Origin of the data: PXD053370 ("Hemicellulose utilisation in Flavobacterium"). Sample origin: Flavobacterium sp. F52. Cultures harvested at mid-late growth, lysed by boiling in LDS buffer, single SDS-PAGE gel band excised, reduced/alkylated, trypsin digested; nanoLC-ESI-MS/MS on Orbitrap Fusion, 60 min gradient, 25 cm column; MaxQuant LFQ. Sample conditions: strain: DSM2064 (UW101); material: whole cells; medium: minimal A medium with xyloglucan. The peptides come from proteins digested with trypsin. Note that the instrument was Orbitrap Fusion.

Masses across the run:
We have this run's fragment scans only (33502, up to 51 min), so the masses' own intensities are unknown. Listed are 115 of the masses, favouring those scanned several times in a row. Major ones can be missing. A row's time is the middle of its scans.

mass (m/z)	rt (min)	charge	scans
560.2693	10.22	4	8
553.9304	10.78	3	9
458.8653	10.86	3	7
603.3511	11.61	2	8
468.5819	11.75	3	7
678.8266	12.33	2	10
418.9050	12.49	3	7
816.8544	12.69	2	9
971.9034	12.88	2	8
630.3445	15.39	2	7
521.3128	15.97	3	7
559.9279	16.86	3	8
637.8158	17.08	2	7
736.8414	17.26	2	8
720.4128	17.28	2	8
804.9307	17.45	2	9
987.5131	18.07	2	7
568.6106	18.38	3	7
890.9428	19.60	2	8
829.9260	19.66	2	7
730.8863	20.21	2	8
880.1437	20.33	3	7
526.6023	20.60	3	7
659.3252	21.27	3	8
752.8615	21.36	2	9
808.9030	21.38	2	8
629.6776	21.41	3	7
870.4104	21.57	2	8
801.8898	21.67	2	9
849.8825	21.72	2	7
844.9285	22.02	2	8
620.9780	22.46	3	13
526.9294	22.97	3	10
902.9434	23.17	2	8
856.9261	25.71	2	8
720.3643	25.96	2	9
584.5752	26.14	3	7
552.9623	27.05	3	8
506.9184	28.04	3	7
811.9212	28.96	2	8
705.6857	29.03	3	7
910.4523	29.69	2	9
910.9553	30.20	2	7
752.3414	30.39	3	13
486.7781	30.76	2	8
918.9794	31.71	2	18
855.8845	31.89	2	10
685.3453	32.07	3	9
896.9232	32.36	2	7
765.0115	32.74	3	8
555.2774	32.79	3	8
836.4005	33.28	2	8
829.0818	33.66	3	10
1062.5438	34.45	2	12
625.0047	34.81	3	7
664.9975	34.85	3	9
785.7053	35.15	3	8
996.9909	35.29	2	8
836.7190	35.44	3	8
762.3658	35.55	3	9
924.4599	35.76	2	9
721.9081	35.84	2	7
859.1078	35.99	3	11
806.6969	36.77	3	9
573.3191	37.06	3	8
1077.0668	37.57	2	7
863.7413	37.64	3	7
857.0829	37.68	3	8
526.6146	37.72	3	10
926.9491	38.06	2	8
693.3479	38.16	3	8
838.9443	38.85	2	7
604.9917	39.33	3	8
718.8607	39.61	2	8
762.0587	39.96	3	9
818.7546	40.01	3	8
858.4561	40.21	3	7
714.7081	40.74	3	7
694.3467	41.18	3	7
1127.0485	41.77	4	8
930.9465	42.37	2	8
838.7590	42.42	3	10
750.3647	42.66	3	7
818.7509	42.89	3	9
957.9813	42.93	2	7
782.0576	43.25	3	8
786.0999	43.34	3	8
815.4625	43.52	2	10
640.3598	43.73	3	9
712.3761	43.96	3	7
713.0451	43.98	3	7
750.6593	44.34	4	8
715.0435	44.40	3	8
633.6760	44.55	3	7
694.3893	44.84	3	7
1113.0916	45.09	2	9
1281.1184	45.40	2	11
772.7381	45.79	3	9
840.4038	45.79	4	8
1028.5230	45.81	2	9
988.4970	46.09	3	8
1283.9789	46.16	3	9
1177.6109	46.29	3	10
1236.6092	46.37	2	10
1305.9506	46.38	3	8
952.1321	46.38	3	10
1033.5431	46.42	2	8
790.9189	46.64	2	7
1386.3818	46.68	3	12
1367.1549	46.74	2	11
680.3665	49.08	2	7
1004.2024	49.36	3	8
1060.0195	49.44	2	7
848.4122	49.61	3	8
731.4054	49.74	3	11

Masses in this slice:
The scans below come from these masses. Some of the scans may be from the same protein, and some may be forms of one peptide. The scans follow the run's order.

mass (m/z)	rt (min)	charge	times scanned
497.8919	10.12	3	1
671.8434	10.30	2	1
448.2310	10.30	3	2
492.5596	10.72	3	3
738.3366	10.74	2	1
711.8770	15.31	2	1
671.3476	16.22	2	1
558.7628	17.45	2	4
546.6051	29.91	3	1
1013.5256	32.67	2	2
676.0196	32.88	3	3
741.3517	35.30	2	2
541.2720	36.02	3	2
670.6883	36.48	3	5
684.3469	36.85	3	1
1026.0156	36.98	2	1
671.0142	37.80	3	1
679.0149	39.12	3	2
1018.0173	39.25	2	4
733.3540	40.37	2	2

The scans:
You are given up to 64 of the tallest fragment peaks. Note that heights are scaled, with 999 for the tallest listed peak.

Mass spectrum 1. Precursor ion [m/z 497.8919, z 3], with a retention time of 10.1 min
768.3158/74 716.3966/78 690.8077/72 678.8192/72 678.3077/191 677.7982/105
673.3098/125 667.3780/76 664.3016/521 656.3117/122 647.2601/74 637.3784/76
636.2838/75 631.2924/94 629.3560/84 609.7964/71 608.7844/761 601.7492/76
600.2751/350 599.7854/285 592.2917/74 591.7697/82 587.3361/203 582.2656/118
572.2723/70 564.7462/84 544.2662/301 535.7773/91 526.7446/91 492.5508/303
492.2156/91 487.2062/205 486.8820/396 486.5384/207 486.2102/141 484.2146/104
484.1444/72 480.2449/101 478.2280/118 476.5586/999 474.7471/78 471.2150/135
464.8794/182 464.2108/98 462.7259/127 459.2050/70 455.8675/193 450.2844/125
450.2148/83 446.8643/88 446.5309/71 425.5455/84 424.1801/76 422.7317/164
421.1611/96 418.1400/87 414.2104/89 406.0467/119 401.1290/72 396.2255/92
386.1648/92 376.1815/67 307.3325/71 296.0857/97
Match: M(ox)QEENQEHFKR - 0.99
Peak identities:
m/z 476.5586: parent-CH4SO+++
m/z 608.7844: y9++
m/z 664.3016: y10-NH3++
m/z 600.2751: y9-NH3++
m/z 544.2662: y8++
m/z 599.7854: y9-H2O++
m/z 587.3361: y4
m/z 422.7317: y6++
m/z 450.2844: y3
m/z 492.2156: parent-NH3+++
m/z 414.2104: y6-NH3++
m/z 716.3966: y5

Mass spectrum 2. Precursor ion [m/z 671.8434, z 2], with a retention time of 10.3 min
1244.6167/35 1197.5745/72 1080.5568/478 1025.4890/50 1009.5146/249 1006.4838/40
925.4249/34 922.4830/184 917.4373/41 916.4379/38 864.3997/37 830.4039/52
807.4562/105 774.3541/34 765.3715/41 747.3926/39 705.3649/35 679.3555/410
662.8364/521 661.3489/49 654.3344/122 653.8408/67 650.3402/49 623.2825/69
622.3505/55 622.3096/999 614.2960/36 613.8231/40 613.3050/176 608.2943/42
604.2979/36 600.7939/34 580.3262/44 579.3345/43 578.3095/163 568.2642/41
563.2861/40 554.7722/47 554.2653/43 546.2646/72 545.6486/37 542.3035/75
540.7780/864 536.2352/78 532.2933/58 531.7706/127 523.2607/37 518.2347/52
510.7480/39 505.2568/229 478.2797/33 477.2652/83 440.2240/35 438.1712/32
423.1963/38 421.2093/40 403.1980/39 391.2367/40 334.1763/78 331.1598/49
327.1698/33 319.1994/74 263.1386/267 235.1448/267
Match: VYASDKTTSATAK - 0.99
Source protein: a variant or close relative of Alpha-xylosidase (yicI_1, A0AAC9D1D9, Flavobacterium anhuiense)
Peak identities:
m/z 622.3096: y12++
m/z 540.7780: y11++
m/z 662.8364: parent-H2O++
m/z 1080.5568: y11
m/z 679.3555: y7
m/z 235.1448: a2
m/z 263.1386: b2
m/z 1009.5146: y10
m/z 505.2568: y10++
m/z 922.4830: y9
m/z 613.3050: y12-H2O++
m/z 578.3095: y6
m/z 531.7706: y11-H2O++
m/z 807.4562: y8
m/z 477.2652: y5
m/z 334.1763: b3
m/z 536.2352: b5
m/z 319.1994: y3
m/z 331.1598: int(SDK)
m/z 661.3489: y7-H2O
m/z 554.7722: b11-H2O++ isotope
m/z 554.2653: b11-H2O++
m/z 765.3715: b7
m/z 421.2093: b4
m/z 1006.4838: b10-H2O
m/z 403.1980: b4-H2O

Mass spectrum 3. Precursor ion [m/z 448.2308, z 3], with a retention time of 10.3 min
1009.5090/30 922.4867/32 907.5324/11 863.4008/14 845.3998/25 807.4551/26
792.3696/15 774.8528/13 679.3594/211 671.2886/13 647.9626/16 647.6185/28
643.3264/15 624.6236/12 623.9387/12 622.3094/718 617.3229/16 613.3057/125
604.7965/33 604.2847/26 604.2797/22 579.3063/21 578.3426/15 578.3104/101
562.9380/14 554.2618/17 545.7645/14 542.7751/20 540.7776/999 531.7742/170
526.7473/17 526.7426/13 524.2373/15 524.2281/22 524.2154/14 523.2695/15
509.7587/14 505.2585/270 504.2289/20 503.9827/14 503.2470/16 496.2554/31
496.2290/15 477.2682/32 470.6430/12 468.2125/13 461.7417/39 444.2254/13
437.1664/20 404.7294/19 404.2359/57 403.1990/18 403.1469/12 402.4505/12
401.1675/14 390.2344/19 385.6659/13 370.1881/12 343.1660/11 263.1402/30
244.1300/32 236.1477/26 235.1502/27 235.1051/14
The same neutral mass as scan 2, in a different charge state and at about the same time. Recurring here: scan 2's y6, y7, y8, y9, y10, y10++, y11++ and y12++.
Match: VYASDKTTSATAK - 0.99
Source protein: a variant or close relative of Alpha-xylosidase (yicI_1, A0AAC9D1D9, Flavobacterium anhuiense)
Peak identities:
m/z 540.7776: y11++
m/z 622.3094: y12++
m/z 505.2585: y10++
m/z 679.3594: y7
m/z 531.7742: y11-H2O++
m/z 613.3057: y12-H2O++
m/z 578.3104: y6
m/z 404.2359: y8++
m/z 461.7417: y9++
m/z 922.4867: y9
m/z 244.1300: int(DK)
m/z 477.2682: y5
m/z 496.2554: y10-H2O++
m/z 1009.5090: y10
m/z 263.1402: b2
m/z 807.4551: y8
m/z 504.2289: b10-NH3++
m/z 437.1664: int(YASD)
m/z 390.2344: y4
m/z 403.1990: b4-H2O
m/z 554.2618: b11-H2O++
m/z 235.1051: int(YA)

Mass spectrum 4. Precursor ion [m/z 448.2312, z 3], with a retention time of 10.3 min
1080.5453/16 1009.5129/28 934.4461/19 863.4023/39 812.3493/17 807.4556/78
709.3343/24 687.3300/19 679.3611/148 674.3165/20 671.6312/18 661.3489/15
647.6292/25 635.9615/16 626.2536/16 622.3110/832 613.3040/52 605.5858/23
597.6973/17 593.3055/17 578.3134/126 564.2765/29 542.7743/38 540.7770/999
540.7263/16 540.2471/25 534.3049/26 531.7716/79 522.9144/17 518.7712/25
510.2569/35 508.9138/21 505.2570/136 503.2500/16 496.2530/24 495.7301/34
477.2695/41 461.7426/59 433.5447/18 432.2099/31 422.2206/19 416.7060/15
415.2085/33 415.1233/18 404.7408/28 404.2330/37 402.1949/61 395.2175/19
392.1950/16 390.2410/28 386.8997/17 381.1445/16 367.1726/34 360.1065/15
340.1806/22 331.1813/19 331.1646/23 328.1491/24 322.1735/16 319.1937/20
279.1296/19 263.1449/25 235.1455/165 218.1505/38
Same neutral mass as scan 2, in a different charge state and at about the same time. Recurring here: that scan's y6, y7, y8, y10, y10++, y11, y11++ and y12++.
Match: VYASDKTTSATAK - 0.99
Source protein: a variant or close relative of Alpha-xylosidase (yicI_1, A0AAC9D1D9, Flavobacterium anhuiense)
Peak identities:
m/z 540.7770: y11++
m/z 622.3110: y12++
m/z 235.1455: a2
m/z 679.3611: y7
m/z 505.2570: y10++
m/z 578.3134: y6
m/z 531.7716: y11-H2O++
m/z 807.4556: y8
m/z 402.1949: int(ASDK)
m/z 461.7426: y9++
m/z 613.3040: y12-H2O++
m/z 477.2695: y5
m/z 218.1505: y2
m/z 404.2330: y8++
m/z 415.2085: y12+++
m/z 432.2099: int(SDKT)
m/z 390.2410: y4
m/z 1009.5129: y10
m/z 496.2530: y10-H2O++
m/z 340.1806: y7++
m/z 319.1937: y3
m/z 331.1813: y7-H2O++
m/z 1080.5453: y11
m/z 661.3489: y7-H2O

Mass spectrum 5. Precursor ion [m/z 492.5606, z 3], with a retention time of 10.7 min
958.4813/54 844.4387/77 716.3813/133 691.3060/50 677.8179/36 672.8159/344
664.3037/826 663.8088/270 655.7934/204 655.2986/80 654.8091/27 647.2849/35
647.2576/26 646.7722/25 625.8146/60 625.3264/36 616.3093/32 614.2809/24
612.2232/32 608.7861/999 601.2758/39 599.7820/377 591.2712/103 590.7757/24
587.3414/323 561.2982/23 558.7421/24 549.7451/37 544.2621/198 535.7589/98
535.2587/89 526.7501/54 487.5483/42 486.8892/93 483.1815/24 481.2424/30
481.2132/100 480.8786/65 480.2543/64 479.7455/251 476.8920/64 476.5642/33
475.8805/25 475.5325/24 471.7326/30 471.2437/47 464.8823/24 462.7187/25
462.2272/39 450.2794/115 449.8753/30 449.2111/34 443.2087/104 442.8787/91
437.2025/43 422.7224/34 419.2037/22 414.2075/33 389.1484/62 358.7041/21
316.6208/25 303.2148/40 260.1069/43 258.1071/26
Against scan 1, the neutral mass is about 15.99 Da lighter. Shared peaks include that scan's y3, y4, y5, y6++, y8++ and y9++.
Match: MQEENQEHFKR - 0.99
Peak identities:
m/z 608.7861: y9++
m/z 664.3037: y10-NH3++
m/z 599.7820: y9-H2O++
m/z 672.8159: y10++
m/z 587.3414: y4
m/z 663.8088: y10-H2O++
m/z 479.7455: y7++
m/z 544.2621: y8++
m/z 716.3813: y5
m/z 450.2794: y3
m/z 535.7589: y8-NH3++
m/z 486.8892: parent-NH3+++
m/z 535.2587: y8-H2O++
m/z 844.4387: y6
m/z 389.1484: b3
m/z 958.4813: y7
m/z 260.1069: b2
m/z 303.2148: y2
m/z 422.7224: y6++
m/z 414.2075: y6-NH3++
m/z 258.1071: int(QE)

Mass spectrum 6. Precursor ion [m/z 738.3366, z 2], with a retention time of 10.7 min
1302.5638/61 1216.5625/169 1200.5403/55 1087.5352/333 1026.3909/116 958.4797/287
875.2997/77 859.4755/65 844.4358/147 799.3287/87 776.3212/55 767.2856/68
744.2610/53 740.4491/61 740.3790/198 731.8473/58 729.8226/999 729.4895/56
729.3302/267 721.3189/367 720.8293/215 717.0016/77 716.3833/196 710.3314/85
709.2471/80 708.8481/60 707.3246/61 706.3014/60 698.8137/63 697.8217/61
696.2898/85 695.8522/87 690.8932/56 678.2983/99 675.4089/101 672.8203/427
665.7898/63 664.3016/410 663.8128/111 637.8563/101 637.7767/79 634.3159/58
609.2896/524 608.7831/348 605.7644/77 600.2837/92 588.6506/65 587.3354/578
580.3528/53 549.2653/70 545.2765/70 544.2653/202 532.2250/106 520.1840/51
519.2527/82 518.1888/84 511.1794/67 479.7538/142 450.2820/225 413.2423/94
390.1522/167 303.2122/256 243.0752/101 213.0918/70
The same neutral mass as scan 5, in a different charge state and at about the same time. The peaks in common include that scan's y4, y5, y6, y7, y7++, y8++, y9++ and y10++.
Match: MQEENQEHFKR - 0.99
Peak identities:
m/z 729.8226: parent-NH3++
m/z 587.3354: y4
m/z 672.8203: y10++
m/z 664.3016: y10-NH3++
m/z 608.7831: y9++
m/z 1087.5352: y8
m/z 958.4797: y7
m/z 729.3302: parent-H2O++
m/z 303.2122: y2
m/z 450.2820: y3
m/z 544.2653: y8++
m/z 716.3833: y5
m/z 1216.5625: y9
m/z 844.4358: y6
m/z 479.7538: y7++
m/z 1026.3909: b8
m/z 663.8128: y10-H2O++
m/z 243.0752: b2-NH3
m/z 600.2837: y9-NH3++
m/z 518.1888: b4

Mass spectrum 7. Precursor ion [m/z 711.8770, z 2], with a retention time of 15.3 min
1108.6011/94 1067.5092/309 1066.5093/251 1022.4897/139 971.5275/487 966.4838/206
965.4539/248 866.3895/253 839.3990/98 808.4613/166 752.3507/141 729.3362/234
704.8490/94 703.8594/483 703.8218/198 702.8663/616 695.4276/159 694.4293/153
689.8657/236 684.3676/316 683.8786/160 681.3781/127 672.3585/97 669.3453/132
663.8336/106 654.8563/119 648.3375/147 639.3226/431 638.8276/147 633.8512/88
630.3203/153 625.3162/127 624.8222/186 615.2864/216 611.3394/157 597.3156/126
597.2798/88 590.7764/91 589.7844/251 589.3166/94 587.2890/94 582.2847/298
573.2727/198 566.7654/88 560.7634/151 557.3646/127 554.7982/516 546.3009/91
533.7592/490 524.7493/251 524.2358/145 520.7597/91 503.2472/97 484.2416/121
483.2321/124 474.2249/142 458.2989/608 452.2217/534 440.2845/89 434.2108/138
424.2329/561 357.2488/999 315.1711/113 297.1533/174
Match: GGSIHYNHVTPLK - 0.99
Peak identities:
m/z 357.2488: y3
m/z 702.8663: parent-H2O++
m/z 458.2989: y4
m/z 424.2329: a5
m/z 452.2217: b5
m/z 554.7982: y9++
m/z 533.7592: b10++
m/z 971.5275: y8
m/z 1067.5092: b10 isotope
m/z 582.2847: b11++
m/z 866.3895: b8
m/z 524.7493: b10-H2O++
m/z 1066.5093: b10
m/z 965.4539: b9
m/z 729.3362: b7
m/z 615.2864: b6
m/z 573.2727: b11-H2O++
m/z 297.1533: b4-H2O
m/z 808.4613: y7
m/z 611.3394: y10++
m/z 630.3203: b12-NH3++
m/z 694.4293: y6
m/z 638.8276: b12++
m/z 474.2249: b9-H2O++
m/z 434.2108: b5-H2O
m/z 557.3646: y5
m/z 483.2321: b9++
m/z 654.8563: y11++
m/z 315.1711: b4
m/z 587.2890: a6
m/z 1108.6011: y9
m/z 440.2845: y4-H2O
m/z 597.2798: b6-H2O

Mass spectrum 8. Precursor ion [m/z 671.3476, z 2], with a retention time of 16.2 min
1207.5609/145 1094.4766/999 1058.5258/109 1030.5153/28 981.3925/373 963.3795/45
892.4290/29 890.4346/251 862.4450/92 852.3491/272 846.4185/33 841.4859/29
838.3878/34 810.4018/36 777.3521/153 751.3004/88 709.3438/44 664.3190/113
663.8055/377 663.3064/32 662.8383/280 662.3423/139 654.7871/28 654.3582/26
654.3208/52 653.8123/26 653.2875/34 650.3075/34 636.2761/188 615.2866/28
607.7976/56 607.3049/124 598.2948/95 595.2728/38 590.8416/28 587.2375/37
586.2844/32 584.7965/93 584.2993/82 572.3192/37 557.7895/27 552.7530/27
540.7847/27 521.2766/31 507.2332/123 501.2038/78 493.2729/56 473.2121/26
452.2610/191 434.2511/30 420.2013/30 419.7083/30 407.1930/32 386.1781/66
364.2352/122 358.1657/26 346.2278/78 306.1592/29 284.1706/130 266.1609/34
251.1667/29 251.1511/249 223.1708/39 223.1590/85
Match: RNDDIYIPAHK - 0.99
Peak identities:
m/z 662.8383: parent-NH3++
m/z 890.4346: b7
m/z 452.2610: y4
m/z 777.3521: b6
m/z 662.3423: parent-H2O++
m/z 284.1706: y2
m/z 1058.5258: b9
m/z 598.2948: b10++
m/z 862.4450: a7
m/z 501.2038: b4
m/z 386.1781: b3
m/z 266.1609: y2-H2O
m/z 434.2511: y4-H2O
m/z 841.4859: y7
m/z 473.2121: a4

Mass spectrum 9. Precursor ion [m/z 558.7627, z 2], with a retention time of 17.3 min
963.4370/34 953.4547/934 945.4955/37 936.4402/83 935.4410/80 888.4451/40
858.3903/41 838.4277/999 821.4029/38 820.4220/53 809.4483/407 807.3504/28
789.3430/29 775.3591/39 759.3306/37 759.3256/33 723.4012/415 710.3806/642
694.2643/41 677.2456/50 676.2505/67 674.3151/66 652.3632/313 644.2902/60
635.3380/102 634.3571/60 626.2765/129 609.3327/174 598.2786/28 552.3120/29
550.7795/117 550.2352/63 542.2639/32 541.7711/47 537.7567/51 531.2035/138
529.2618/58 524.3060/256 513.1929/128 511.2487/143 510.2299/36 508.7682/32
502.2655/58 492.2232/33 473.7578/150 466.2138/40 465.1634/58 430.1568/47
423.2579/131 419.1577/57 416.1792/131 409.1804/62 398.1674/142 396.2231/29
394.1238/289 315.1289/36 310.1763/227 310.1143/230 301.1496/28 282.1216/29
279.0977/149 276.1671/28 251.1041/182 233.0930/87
Match: YDDAQTIYK - 0.99
Peak identities:
m/z 838.4277: y7
m/z 953.4547: y8
m/z 723.4012: y6
m/z 652.3632: y5
m/z 394.1238: b3
m/z 524.3060: y4
m/z 310.1763: y2
m/z 251.1041: a2
m/z 279.0977: b2
m/z 416.1792: int(DAQT)
m/z 423.2579: y3
m/z 635.3380: y5-NH3
m/z 936.4402: y8-H2O isotope
m/z 935.4410: y8-H2O
m/z 676.2505: b6-H2O
m/z 634.3571: y5-H2O
m/z 465.1634: b4
m/z 820.4220: y7-H2O
m/z 677.2456: b6-NH3
m/z 430.1568: int(DDAQ)
m/z 694.2643: b6
m/z 821.4029: y7-NH3
m/z 315.1289: int(DAQ)
m/z 789.3430: b7-H2O
m/z 301.1496: int(AQT)
m/z 807.3504: b7

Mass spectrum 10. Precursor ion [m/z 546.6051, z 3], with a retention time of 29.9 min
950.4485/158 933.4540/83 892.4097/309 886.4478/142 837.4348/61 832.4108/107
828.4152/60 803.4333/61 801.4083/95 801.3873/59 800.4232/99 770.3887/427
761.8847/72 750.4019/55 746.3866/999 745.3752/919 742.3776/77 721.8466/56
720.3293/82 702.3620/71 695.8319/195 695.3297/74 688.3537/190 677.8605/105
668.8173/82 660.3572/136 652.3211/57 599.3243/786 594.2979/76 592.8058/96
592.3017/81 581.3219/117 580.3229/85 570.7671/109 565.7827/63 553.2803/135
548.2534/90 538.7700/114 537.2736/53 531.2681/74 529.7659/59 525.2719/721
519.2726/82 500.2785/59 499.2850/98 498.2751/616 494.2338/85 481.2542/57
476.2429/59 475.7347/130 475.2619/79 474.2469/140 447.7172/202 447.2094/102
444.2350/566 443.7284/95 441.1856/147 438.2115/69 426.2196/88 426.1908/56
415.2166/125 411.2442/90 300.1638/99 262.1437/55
Match: RWTPFGM(ox)FTSHVR - 0.99
Source protein: a variant or close relative of Alpha-xylosidase (yicI_1, A0AAC9D1D9, Flavobacterium anhuiense)
Peak identities:
m/z 746.3866: y6
m/z 745.3752: b6
m/z 599.3243: y5
m/z 525.2719: parent-CH4SO+++
m/z 498.2751: y4
m/z 444.2350: b3
m/z 892.4097: b7
m/z 688.3537: b5
m/z 950.4485: y8
m/z 886.4478: y8-CH4SO
m/z 660.3572: a5
m/z 570.7671: b9++
m/z 300.1638: y5++
m/z 411.2442: y3
m/z 426.2196: b3-H2O
m/z 438.2115: y7-H2O++
m/z 828.4152: b7-CH4SO
m/z 481.2542: y4-NH3
m/z 262.1437: b4-H2O++

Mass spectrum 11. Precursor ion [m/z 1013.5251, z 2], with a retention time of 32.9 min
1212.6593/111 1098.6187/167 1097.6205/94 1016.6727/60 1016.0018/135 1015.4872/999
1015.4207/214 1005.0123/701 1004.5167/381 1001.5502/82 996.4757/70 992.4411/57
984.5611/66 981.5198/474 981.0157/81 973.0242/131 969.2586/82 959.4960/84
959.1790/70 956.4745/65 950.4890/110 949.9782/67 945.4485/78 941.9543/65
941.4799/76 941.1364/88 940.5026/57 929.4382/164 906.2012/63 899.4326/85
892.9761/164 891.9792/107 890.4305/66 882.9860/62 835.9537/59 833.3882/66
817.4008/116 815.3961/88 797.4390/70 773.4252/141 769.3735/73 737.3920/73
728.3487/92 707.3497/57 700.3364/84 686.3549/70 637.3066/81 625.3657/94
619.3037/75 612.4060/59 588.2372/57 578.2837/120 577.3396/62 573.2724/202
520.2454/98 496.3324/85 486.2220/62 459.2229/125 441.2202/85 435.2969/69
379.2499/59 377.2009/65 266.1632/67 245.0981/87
Match: M(ox)PLTNLENPQVYNVIHK - 0.99
Peak identities:
m/z 1005.0123: parent-NH3++
m/z 1004.5167: parent-H2O++
m/z 573.2724: b5
m/z 929.4382: b8
m/z 773.4252: y6
m/z 459.2229: b4
m/z 1097.6205: y9
m/z 815.3961: b7
m/z 245.0981: b2
m/z 441.2202: b4-H2O
m/z 496.3324: y4
m/z 686.3549: b6
m/z 266.1632: y2-H2O

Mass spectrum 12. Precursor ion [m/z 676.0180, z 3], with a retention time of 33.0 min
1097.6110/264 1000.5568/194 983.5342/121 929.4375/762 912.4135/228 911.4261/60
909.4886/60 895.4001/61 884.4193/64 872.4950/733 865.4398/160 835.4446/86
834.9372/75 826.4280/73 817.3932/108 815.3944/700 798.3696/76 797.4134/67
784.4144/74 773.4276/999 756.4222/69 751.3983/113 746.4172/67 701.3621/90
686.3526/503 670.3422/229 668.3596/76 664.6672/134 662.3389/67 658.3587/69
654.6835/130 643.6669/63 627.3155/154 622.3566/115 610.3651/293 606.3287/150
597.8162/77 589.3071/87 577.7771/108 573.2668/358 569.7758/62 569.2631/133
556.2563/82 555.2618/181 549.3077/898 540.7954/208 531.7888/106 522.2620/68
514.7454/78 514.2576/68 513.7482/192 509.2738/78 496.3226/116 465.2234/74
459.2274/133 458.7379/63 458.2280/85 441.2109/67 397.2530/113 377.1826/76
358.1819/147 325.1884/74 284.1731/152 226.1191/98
The same neutral mass as scan 11, at another charge and at about the same time. Recurring here: that scan's b4, b5, b6, b7, b8, y4, y6 and y9.
Match: M(ox)PLTNLENPQVYNVIHK - 0.70; else PM(ox)LTNLENPQVYNVIHK - 0.25
Peak identities, taking the likeliest candidate:
m/z 773.4276: y6
m/z 549.3077: y9++
m/z 929.4375: b8
m/z 872.4950: y7
m/z 815.3944: b7
m/z 686.3526: b6
m/z 573.2668: b5
m/z 610.3651: y5
m/z 1097.6110: y9
m/z 670.3422: parent-NH3+++
m/z 912.4135: b8-NH3
m/z 540.7954: y9-NH3++
m/z 1000.5568: y8
m/z 555.2618: b5-H2O
m/z 865.4398: b8-CH4SO
m/z 284.1731: y2
m/z 606.3287: y10++
m/z 358.1819: b3
m/z 459.2274: b4
m/z 654.6835: parent-CH4SO+++
m/z 983.5342: y8-NH3
m/z 496.3226: y4
m/z 622.3566: b6-CH4SO
m/z 397.2530: y3
m/z 751.3983: b7-CH4SO
m/z 226.1191: int(PQ)
m/z 701.3621: int(PQVYNV)
m/z 835.4446: y14++ isotope
m/z 509.2738: b5-CH4SO
m/z 597.8162: y10-NH3++
m/z 668.3596: int(PLTNLE)
m/z 798.3696: b7-NH3
m/z 377.1826: int(VYN)
m/z 834.9372: y14++
m/z 784.4144: y13++
m/z 325.1884: int(PQV)
m/z 826.4280: y14-NH3++
m/z 658.3587: a6
m/z 441.2109: b4-H2O
m/z 662.3389: y11-NH3++
m/z 911.4261: b8-H2O

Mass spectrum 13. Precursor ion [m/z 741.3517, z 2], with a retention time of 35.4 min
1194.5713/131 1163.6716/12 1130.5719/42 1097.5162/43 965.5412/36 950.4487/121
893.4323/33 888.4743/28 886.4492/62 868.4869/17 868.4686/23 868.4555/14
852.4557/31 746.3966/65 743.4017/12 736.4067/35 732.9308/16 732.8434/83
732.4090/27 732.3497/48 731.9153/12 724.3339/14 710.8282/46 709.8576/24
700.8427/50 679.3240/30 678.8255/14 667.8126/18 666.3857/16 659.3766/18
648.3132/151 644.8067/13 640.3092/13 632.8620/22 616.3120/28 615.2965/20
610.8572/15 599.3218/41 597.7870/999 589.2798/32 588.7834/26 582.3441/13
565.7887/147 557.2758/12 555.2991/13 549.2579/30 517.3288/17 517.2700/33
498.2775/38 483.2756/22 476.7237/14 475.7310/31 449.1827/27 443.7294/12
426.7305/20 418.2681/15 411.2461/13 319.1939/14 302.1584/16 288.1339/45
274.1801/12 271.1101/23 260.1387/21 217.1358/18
Relative to scan 10, the neutral mass is about 156.10 Da lighter. Recurring here: that scan's y3, y4, y5, y6 and y8. Shifted by that mass: scan 10's b3 to 288.1339 (b2 here), b6 to 589.2798 (b5 here).
Match: WTPFGM(ox)FTSHVR - 0.99
Source protein: a variant or close relative of Alpha-xylosidase (yicI_1, A0AAC9D1D9, Flavobacterium anhuiense)
Peak identities:
m/z 597.7870: y10++
m/z 648.3132: y11++
m/z 565.7887: y10-CH4SO++
m/z 1194.5713: y10
m/z 950.4487: y8
m/z 732.8434: parent-NH3++
m/z 746.3966: y6
m/z 886.4492: y8-CH4SO
m/z 732.3497: parent-H2O++
m/z 288.1339: b2
m/z 1097.5162: y9
m/z 1130.5719: y10-CH4SO
m/z 599.3218: y5
m/z 498.2775: y4
m/z 893.4323: y7
m/z 589.2798: b5
m/z 475.7310: y8++
m/z 549.2579: y9++
m/z 616.3120: y11-CH4SO++
m/z 449.1827: int(PFGM(ox))
m/z 588.7834: y10-H2O++
m/z 260.1387: a2
m/z 411.2461: y3
m/z 443.7294: y8-CH4SO++

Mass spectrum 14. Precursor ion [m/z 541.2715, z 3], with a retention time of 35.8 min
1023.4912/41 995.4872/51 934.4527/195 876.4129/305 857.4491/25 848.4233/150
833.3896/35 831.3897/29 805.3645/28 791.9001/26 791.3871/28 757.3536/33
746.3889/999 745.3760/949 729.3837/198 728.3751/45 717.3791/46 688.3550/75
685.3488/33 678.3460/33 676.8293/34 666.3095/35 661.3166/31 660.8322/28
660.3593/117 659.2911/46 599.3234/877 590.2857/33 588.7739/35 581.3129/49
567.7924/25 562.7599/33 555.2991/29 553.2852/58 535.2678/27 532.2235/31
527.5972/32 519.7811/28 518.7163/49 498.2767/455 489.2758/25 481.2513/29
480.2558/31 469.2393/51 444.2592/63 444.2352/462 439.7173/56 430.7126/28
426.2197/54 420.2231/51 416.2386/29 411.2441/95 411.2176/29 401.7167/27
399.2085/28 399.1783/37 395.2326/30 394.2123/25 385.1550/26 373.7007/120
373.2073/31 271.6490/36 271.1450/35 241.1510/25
Relative to scan 10, this peptide measures about 16.00 Da lighter. Recurring here: that scan's b3, b5, b6, y3, y4, y5 and y6. Moved by the same mass, divided by the ion's charge: scan 10's b7 to 876.4129, b9++ to 562.7599, y8 to 934.4527.
Match: RWTPFGMFTSHVR - 0.99
Source protein: a variant or close relative of Alpha-xylosidase (yicI_1, A0AAC9D1D9, Flavobacterium anhuiense)
Peak identities:
m/z 746.3889: y6
m/z 745.3760: b6
m/z 599.3234: y5
m/z 444.2352: b3
m/z 498.2767: y4
m/z 876.4129: b7
m/z 934.4527: y8
m/z 848.4233: a7
m/z 373.7007: y6++
m/z 660.3593: a5
m/z 411.2441: y3
m/z 688.3550: b5
m/z 426.2197: b3-H2O
m/z 995.4872: a8
m/z 581.3129: y5-H2O
m/z 717.3791: a6
m/z 728.3751: y6-H2O
m/z 1023.4912: b8
m/z 666.3095: b11-NH3++
m/z 271.1450: b4++
m/z 562.7599: b9++
m/z 416.2386: a3
m/z 481.2513: y4-NH3
m/z 430.7126: y7-NH3++
m/z 535.2678: parent-H2O+++
m/z 394.2123: y3-NH3

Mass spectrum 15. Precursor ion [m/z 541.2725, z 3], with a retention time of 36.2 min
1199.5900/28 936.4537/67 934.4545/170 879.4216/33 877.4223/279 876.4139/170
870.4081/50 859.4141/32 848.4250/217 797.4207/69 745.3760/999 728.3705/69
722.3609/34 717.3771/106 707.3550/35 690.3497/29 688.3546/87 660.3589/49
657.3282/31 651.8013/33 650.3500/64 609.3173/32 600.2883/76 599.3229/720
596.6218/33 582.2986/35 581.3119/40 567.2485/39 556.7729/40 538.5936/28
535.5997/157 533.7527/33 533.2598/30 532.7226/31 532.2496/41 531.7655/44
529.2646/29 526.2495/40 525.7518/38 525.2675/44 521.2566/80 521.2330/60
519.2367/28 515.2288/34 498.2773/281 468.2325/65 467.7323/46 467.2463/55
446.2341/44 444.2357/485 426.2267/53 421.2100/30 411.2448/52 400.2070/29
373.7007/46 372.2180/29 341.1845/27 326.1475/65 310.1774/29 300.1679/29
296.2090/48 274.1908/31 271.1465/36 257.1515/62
The same precursor as scan 14 and at about the same time. The peaks in common include scan 14's b5, b6, b7, y3, y4, y5, y6++ and y8.
Match: RWTPFGMFTSHVR - 0.99
Source protein: a variant or close relative of Alpha-xylosidase (yicI_1, A0AAC9D1D9, Flavobacterium anhuiense)
Peak identities:
m/z 745.3760: b6
m/z 599.3229: y5
m/z 444.2357: b3
m/z 498.2773: y4
m/z 877.4223: y7
m/z 848.4250: a7
m/z 876.4139: b7
m/z 934.4545: y8
m/z 535.5997: parent-NH3+++
m/z 717.3771: a6
m/z 688.3546: b5
m/z 728.3705: y6-H2O
m/z 326.1475: int(TSH)
m/z 426.2267: b3-H2O
m/z 411.2448: y3
m/z 660.3589: a5
m/z 373.7007: y6++
m/z 467.7323: y8++
m/z 581.3119: y5-H2O
m/z 271.1465: b4++
m/z 582.2986: y5-NH3
m/z 859.4141: y7-H2O
m/z 274.1908: y2
m/z 300.1679: y5++

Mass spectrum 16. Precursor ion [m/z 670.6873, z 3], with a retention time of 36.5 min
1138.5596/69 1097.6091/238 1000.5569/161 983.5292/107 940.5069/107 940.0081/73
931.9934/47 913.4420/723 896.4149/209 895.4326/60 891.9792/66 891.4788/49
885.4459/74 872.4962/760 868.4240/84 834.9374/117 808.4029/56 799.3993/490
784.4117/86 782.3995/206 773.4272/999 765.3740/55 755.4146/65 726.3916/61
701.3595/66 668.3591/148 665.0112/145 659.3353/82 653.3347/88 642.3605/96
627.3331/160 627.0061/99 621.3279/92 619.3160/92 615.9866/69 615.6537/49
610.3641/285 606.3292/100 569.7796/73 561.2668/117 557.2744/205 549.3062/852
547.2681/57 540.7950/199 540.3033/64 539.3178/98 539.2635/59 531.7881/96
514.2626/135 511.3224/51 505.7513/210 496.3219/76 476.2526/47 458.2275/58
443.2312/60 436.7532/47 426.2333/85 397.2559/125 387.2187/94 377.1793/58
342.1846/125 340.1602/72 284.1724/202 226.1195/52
Relative to scan 11, the neutral mass is about 16.00 Da lighter. Shared peaks include that scan's y4, y6 and y9. Moved by the same mass: scan 11's b4 to 443.2312, b5 to 557.2744, b7 to 799.3993, b8 to 913.4420.
Match: MPLTNLENPQVYNVIHK - 0.99
Peak identities:
m/z 773.4272: y6
m/z 549.3062: y9++
m/z 872.4962: y7
m/z 913.4420: b8
m/z 799.3993: b7
m/z 610.3641: y5
m/z 1097.6091: y9
m/z 896.4149: b8-NH3
m/z 557.2744: b5
m/z 284.1724: y2
m/z 540.7950: y9-NH3++
m/z 1000.5569: y8
m/z 668.3591: int(PLTNLE)
m/z 665.0112: parent-NH3+++
m/z 342.1846: b3
m/z 397.2559: y3
m/z 834.9374: y14++
m/z 983.5292: y8-NH3
m/z 940.5069: y16++ isotope
m/z 606.3292: y10++
m/z 627.0061: y16+++
m/z 539.3178: int(PLTNL)
m/z 387.2187: y6++
m/z 653.3347: b6-NH3
m/z 784.4117: y13++
m/z 426.2333: int(PLTN)
m/z 496.3219: y4
m/z 885.4459: a8
m/z 940.0081: y16++
m/z 340.1602: int(NPQ)
m/z 1138.5596: b10
m/z 701.3595: int(PQVYNV)
m/z 891.9792: y15++ isotope
m/z 895.4326: b8-H2O
m/z 443.2312: b4
m/z 539.2635: b5-H2O
m/z 377.1793: int(VYN)
m/z 226.1195: int(PQ)
m/z 891.4788: y15++
m/z 436.7532: y7++
m/z 476.2526: int(VYNV)

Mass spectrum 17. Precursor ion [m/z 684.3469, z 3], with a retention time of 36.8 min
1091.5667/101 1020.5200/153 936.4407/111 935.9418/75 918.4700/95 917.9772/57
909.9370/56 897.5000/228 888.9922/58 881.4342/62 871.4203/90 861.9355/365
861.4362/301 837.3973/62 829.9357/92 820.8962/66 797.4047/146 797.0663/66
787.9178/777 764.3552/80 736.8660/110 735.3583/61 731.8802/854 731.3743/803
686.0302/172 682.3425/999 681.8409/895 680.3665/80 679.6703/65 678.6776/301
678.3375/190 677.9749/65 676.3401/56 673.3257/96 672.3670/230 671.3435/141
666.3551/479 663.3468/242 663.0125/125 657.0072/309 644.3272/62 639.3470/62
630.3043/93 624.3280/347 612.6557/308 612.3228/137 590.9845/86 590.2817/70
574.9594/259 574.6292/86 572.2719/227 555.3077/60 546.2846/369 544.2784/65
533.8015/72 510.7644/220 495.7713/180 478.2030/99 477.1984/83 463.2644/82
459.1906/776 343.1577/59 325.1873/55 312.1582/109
Match: ESLM(ox)LVDGVAPNHPELWK - 0.99
Source protein: a variant or close relative of Alpha-xylosidase (yicI_1, A0AAC9D1D9, Flavobacterium anhuiense)
Peak identities:
m/z 682.3425: y12++ isotope
m/z 681.8409: y12++
m/z 731.8802: y13++ isotope
m/z 731.3743: y13++
m/z 787.9178: y14++
m/z 459.1906: b4-H2O
m/z 546.2846: y9++
m/z 861.9355: y15++ isotope
m/z 624.3280: y11++
m/z 861.4362: y15++
m/z 678.6776: parent-NH3+++
m/z 663.3468: parent-CH4SO+++ isotope
m/z 672.3670: y5
m/z 572.2719: b5-H2O
m/z 510.7644: y8++
m/z 678.3375: parent-H2O+++
m/z 1020.5200: y8
m/z 797.4047: b8-CH4SO
m/z 671.3435: b6-H2O
m/z 612.3228: y16+++
m/z 663.0125: parent-CH4SO+++
m/z 312.1582: b3-H2O
m/z 1091.5667: y9
m/z 478.2030: int(NHPE)
m/z 673.3257: y12-NH3++
m/z 574.6292: y15+++
m/z 477.1984: b4
m/z 590.2817: b5
m/z 343.1577: int(DGVA)
m/z 917.9772: y16++
m/z 325.1873: int(GVAP)

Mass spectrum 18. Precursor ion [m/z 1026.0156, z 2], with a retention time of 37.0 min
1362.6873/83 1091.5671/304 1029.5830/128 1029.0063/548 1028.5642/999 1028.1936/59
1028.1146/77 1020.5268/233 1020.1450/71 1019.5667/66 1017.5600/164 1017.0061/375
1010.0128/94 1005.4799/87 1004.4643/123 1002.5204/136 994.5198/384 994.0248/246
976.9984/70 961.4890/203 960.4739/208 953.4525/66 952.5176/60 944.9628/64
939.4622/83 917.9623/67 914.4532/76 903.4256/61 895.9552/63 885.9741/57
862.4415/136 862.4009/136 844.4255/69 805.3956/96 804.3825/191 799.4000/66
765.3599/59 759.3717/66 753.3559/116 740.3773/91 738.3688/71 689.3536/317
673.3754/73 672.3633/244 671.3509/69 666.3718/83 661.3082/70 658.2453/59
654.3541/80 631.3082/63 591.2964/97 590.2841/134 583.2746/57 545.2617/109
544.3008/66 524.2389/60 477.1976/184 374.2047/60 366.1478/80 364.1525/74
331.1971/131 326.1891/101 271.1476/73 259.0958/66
The same neutral mass as scan 17, at another charge and at about the same time. Shared peaks include that scan's b4, b5, y5, y8, y9 and y16++.
Match: ESLM(ox)LVDGVAPNHPELWK - 0.99
Source protein: a variant or close relative of Alpha-xylosidase (yicI_1, A0AAC9D1D9, Flavobacterium anhuiense)
Peak identities:
m/z 1017.0061: parent-H2O++
m/z 689.3536: b6
m/z 1091.5671: y9
m/z 672.3633: y5
m/z 1020.5268: y8
m/z 960.4739: b9
m/z 961.4890: y17++
m/z 804.3825: b7
m/z 477.1976: b4
m/z 1002.5204: y8-H2O
m/z 590.2841: b5
m/z 740.3773: b7-CH4SO
m/z 1362.6873: y12
m/z 654.3541: y5-H2O
m/z 671.3509: b6-H2O
m/z 917.9623: y16++
m/z 885.9741: y16-CH4SO++

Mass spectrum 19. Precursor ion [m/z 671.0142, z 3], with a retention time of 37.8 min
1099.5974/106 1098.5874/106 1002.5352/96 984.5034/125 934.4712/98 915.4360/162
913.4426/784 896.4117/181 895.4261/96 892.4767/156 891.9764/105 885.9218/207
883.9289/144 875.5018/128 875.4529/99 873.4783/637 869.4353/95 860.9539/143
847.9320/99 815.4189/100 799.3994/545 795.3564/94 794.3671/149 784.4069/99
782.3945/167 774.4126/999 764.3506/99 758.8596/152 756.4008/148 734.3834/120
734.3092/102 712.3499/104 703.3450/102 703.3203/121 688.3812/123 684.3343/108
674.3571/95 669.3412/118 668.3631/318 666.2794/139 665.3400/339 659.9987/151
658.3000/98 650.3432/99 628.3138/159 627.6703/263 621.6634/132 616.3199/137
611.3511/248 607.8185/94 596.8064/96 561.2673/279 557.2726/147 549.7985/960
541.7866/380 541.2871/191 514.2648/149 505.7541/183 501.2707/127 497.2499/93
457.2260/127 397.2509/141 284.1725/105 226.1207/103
Match: MPLTNLENPQVYN(deam)VIHK - 0.40
Peak identities:
m/z 774.4126: y6
m/z 549.7985: y9++
m/z 913.4426: b8
m/z 873.4783: y7
m/z 799.3994: b7
m/z 665.3400: parent-NH3+++
m/z 668.3631: int(PLTNLE)
m/z 611.3511: y5
m/z 541.2871: y9-NH3++
m/z 896.4117: b8-NH3
m/z 892.4767: y15++ isotope
m/z 557.2726: b5
m/z 397.2509: y3
m/z 501.2707: y8++
m/z 984.5034: y8-NH3
m/z 1098.5874: y9
m/z 1099.5974: y9 isotope
m/z 284.1725: y2
m/z 891.9764: y15++
m/z 895.4261: b8-H2O

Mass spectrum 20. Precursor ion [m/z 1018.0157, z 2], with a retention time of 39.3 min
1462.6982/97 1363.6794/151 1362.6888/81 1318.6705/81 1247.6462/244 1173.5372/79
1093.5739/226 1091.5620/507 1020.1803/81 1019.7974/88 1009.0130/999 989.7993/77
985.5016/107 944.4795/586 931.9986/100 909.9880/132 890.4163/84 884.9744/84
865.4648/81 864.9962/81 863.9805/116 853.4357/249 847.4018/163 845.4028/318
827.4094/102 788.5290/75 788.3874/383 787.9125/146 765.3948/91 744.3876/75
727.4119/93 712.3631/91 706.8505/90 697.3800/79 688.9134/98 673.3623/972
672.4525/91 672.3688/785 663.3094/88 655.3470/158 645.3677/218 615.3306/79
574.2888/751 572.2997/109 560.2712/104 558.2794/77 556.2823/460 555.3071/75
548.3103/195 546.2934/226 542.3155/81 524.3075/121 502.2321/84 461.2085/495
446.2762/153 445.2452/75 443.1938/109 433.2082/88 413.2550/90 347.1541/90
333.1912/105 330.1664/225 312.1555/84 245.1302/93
Against scan 18, the neutral mass is about 16.00 Da lighter. Shared peaks include that scan's y5, y9 and y12. Shifted by that mass: that scan's b4 to 461.2085, b5 to 574.2888, b6 to 673.3623, b7 to 788.3874, b9 to 944.4795.
Match: ESLMLVDGVAPNHPELWK - 0.98
Source protein: a variant or close relative of Alpha-xylosidase (yicI_1, A0AAC9D1D9, Flavobacterium anhuiense)
Peak identities:
m/z 1009.0130: parent-H2O++
m/z 673.3623: b6
m/z 672.3688: y5
m/z 574.2888: b5
m/z 944.4795: b9
m/z 1091.5620: y9
m/z 461.2085: b4
m/z 556.2823: b5-H2O
m/z 788.3874: b7
m/z 845.4028: b8
m/z 853.4357: y15++
m/z 1247.6462: y11
m/z 546.2934: y9++
m/z 330.1664: b3
m/z 645.3677: a6
m/z 655.3470: b6-H2O
m/z 446.2762: y3
m/z 1363.6794: b13
m/z 787.9125: y14++
m/z 909.9880: y16++
m/z 443.1938: b4-H2O
m/z 333.1912: y2
m/z 827.4094: b8-H2O
m/z 245.1302: int(LM)
m/z 312.1555: b3-H2O
m/z 1362.6888: y12
m/z 615.3306: y11-H2O++
m/z 445.2452: int(SLML)

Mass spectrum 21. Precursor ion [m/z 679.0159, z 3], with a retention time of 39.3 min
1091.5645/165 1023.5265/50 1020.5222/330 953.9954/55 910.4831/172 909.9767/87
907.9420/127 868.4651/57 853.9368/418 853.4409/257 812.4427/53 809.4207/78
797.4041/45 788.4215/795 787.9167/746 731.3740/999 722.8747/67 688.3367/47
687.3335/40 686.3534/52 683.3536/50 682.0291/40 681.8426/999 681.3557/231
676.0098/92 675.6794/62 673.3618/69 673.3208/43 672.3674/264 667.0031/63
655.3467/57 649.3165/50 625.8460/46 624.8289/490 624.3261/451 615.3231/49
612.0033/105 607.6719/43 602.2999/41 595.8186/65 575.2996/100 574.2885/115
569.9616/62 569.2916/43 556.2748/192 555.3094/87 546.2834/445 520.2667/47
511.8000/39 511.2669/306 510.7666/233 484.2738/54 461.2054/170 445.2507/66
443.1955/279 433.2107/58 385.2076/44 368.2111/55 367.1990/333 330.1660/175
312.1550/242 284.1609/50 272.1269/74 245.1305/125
Same neutral mass as scan 20, at another charge and at about the same time. The peaks in common include scan 20's b5, b6, y5, y9, y9++, y14++, y15++ and y16++.
Match: ESLMLVDGVAPNHPELWK - 0.99
Source protein: a variant or close relative of Alpha-xylosidase (yicI_1, A0AAC9D1D9, Flavobacterium anhuiense)
Peak identities:
m/z 681.8426: y12++
m/z 731.3740: y13++
m/z 788.4215: y14++ isotope
m/z 787.9167: y14++
m/z 624.8289: y11++ isotope
m/z 624.3261: y11++
m/z 546.2834: y9++
m/z 853.9368: y15++ isotope
m/z 1020.5222: y8
m/z 443.1955: b4-H2O
m/z 672.3674: y5
m/z 853.4409: y15++
m/z 312.1550: b3-H2O
m/z 510.7666: y8++
m/z 556.2748: b5-H2O
m/z 330.1660: b3
m/z 910.4831: y16++ isotope
m/z 461.2054: b4
m/z 1091.5645: y9
m/z 245.1305: int(LM)
m/z 574.2885: b5
m/z 909.9767: y16++
m/z 809.4207: y6
m/z 673.3618: b6
m/z 595.8186: y10++
m/z 433.2107: a4
m/z 655.3467: b6-H2O
m/z 615.3231: y11-H2O++
m/z 688.3367: int(PNHPEL)
m/z 385.2076: int(LVDG)
m/z 569.2916: y15+++
m/z 673.3208: b13-H2O++

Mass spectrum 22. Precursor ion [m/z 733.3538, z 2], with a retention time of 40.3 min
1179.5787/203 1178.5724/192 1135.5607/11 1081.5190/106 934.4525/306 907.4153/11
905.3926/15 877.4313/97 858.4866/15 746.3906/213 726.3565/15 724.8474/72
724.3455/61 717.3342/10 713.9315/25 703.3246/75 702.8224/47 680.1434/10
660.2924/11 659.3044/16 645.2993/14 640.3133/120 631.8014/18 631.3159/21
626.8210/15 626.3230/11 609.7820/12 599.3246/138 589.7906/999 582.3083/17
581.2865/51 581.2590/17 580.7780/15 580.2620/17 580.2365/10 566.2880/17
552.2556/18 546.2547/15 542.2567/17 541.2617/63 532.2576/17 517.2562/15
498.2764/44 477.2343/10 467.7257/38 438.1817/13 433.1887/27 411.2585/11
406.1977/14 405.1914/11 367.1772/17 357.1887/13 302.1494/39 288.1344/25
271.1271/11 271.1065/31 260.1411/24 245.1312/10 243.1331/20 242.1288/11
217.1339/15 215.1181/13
Compared with scan 13, this peptide measures about 16.00 Da lighter. Recurring here: scan 13's b2, y4, y5 and y6. Shifted by that mass, divided by the ion's charge: scan 13's y7 to 877.4313, y8 to 934.4525, y8++ to 467.7257, y9 to 1081.5190, y9++ to 541.2617.
Match: WTPFGMFTSHVR - 0.99
Source protein: a variant or close relative of Alpha-xylosidase (yicI_1, A0AAC9D1D9, Flavobacterium anhuiense)
Peak identities:
m/z 589.7906: y10++
m/z 934.4525: y8
m/z 746.3906: y6
m/z 1179.5787: y10 isotope
m/z 1178.5724: y10
m/z 599.3246: y5
m/z 640.3133: y11++
m/z 1081.5190: y9
m/z 877.4313: y7
m/z 724.8474: parent-H2O++ isotope
m/z 541.2617: y9++
m/z 724.3455: parent-H2O++
m/z 498.2764: y4
m/z 302.1494: int(PFG)
m/z 467.7257: y8++
m/z 433.1887: int(PFGM)
m/z 288.1344: b2
m/z 260.1411: a2
m/z 631.8014: y11-NH3++
m/z 532.2576: b4
m/z 367.1772: b3-H2O
m/z 357.1887: a3

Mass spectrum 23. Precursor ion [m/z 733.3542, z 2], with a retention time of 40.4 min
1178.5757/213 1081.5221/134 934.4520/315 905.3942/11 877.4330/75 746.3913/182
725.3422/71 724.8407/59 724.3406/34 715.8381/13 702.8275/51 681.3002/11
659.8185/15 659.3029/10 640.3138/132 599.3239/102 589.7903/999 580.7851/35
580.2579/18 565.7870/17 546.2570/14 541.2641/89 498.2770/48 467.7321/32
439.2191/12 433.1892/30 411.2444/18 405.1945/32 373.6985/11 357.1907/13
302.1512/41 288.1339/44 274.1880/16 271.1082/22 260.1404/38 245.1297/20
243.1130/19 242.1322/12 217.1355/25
The same precursor as scan 22 and at about the same time. The peaks in common include that scan's y7, y8, y8++, y9, y9++, y10, y10++ and y11++.
Match: WTPFGMFTSHVR - 0.99
Source protein: a variant or close relative of Alpha-xylosidase (yicI_1, A0AAC9D1D9, Flavobacterium anhuiense)
Peak identities:
m/z 589.7903: y10++
m/z 934.4520: y8
m/z 1178.5757: y10
m/z 746.3913: y6
m/z 1081.5221: y9
m/z 640.3138: y11++
m/z 599.3239: y5
m/z 541.2641: y9++
m/z 877.4330: y7
m/z 725.3422: parent-NH3++ isotope
m/z 724.8407: parent-NH3++
m/z 498.2770: y4
m/z 288.1339: b2
m/z 302.1512: int(PFG)
m/z 260.1404: a2
m/z 580.7851: y10-H2O++
m/z 467.7321: y8++
m/z 433.1892: int(PFGM)
m/z 245.1297: int(PF)
m/z 411.2444: y3
m/z 580.2579: int(PFGMF)
m/z 274.1880: y2
m/z 357.1907: a3
m/z 439.2191: y7++
m/z 373.6985: y6++
m/z 681.3002: int(PFGMFT)

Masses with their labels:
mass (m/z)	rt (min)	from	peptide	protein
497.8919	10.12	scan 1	M(ox)QEENQEHFKR	-
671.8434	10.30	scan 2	VYASDKTTSATAK	a variant or close relative of Alpha-xylosidase (A0AAC9D1D9)
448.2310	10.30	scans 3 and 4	VYASDKTTSATAK	a variant or close relative of Alpha-xylosidase (A0AAC9D1D9)
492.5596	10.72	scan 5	MQEENQEHFKR	-
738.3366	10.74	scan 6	MQEENQEHFKR	-
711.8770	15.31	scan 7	GGSIHYNHVTPLK	-
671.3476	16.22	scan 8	RNDDIYIPAHK	-
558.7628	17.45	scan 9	YDDAQTIYK	-
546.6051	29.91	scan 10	RWTPFGM(ox)FTSHVR	a variant or close relative of Alpha-xylosidase (A0AAC9D1D9)
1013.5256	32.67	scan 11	M(ox)PLTNLENPQVYNVIHK	-
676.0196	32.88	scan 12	M(ox)PLTNLENPQVYNVIHK (uncertain)	-
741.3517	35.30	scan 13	WTPFGM(ox)FTSHVR	a variant or close relative of Alpha-xylosidase (A0AAC9D1D9)
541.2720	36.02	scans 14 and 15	RWTPFGMFTSHVR	a variant or close relative of Alpha-xylosidase (A0AAC9D1D9)
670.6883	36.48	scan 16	MPLTNLENPQVYNVIHK	-
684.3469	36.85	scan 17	ESLM(ox)LVDGVAPNHPELWK	a variant or close relative of Alpha-xylosidase (A0AAC9D1D9)
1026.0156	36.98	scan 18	ESLM(ox)LVDGVAPNHPELWK	a variant or close relative of Alpha-xylosidase (A0AAC9D1D9)
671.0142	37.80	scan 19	MPLTNLENPQVYN(deam)VIHK (only a guess)	-
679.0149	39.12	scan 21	ESLMLVDGVAPNHPELWK	a variant or close relative of Alpha-xylosidase (A0AAC9D1D9)
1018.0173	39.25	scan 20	ESLMLVDGVAPNHPELWK	a variant or close relative of Alpha-xylosidase (A0AAC9D1D9)
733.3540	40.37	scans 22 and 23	WTPFGMFTSHVR	a variant or close relative of Alpha-xylosidase (A0AAC9D1D9)

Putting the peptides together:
- Scans 2, 3, 4, 10, 13, 14, 15, 17, 18, 20, 21, 22 and 23: 4 peptides of Alpha-xylosidase (yicI_1, A0AAC9D1D9, Flavobacterium anhuiense) or of its close relatives.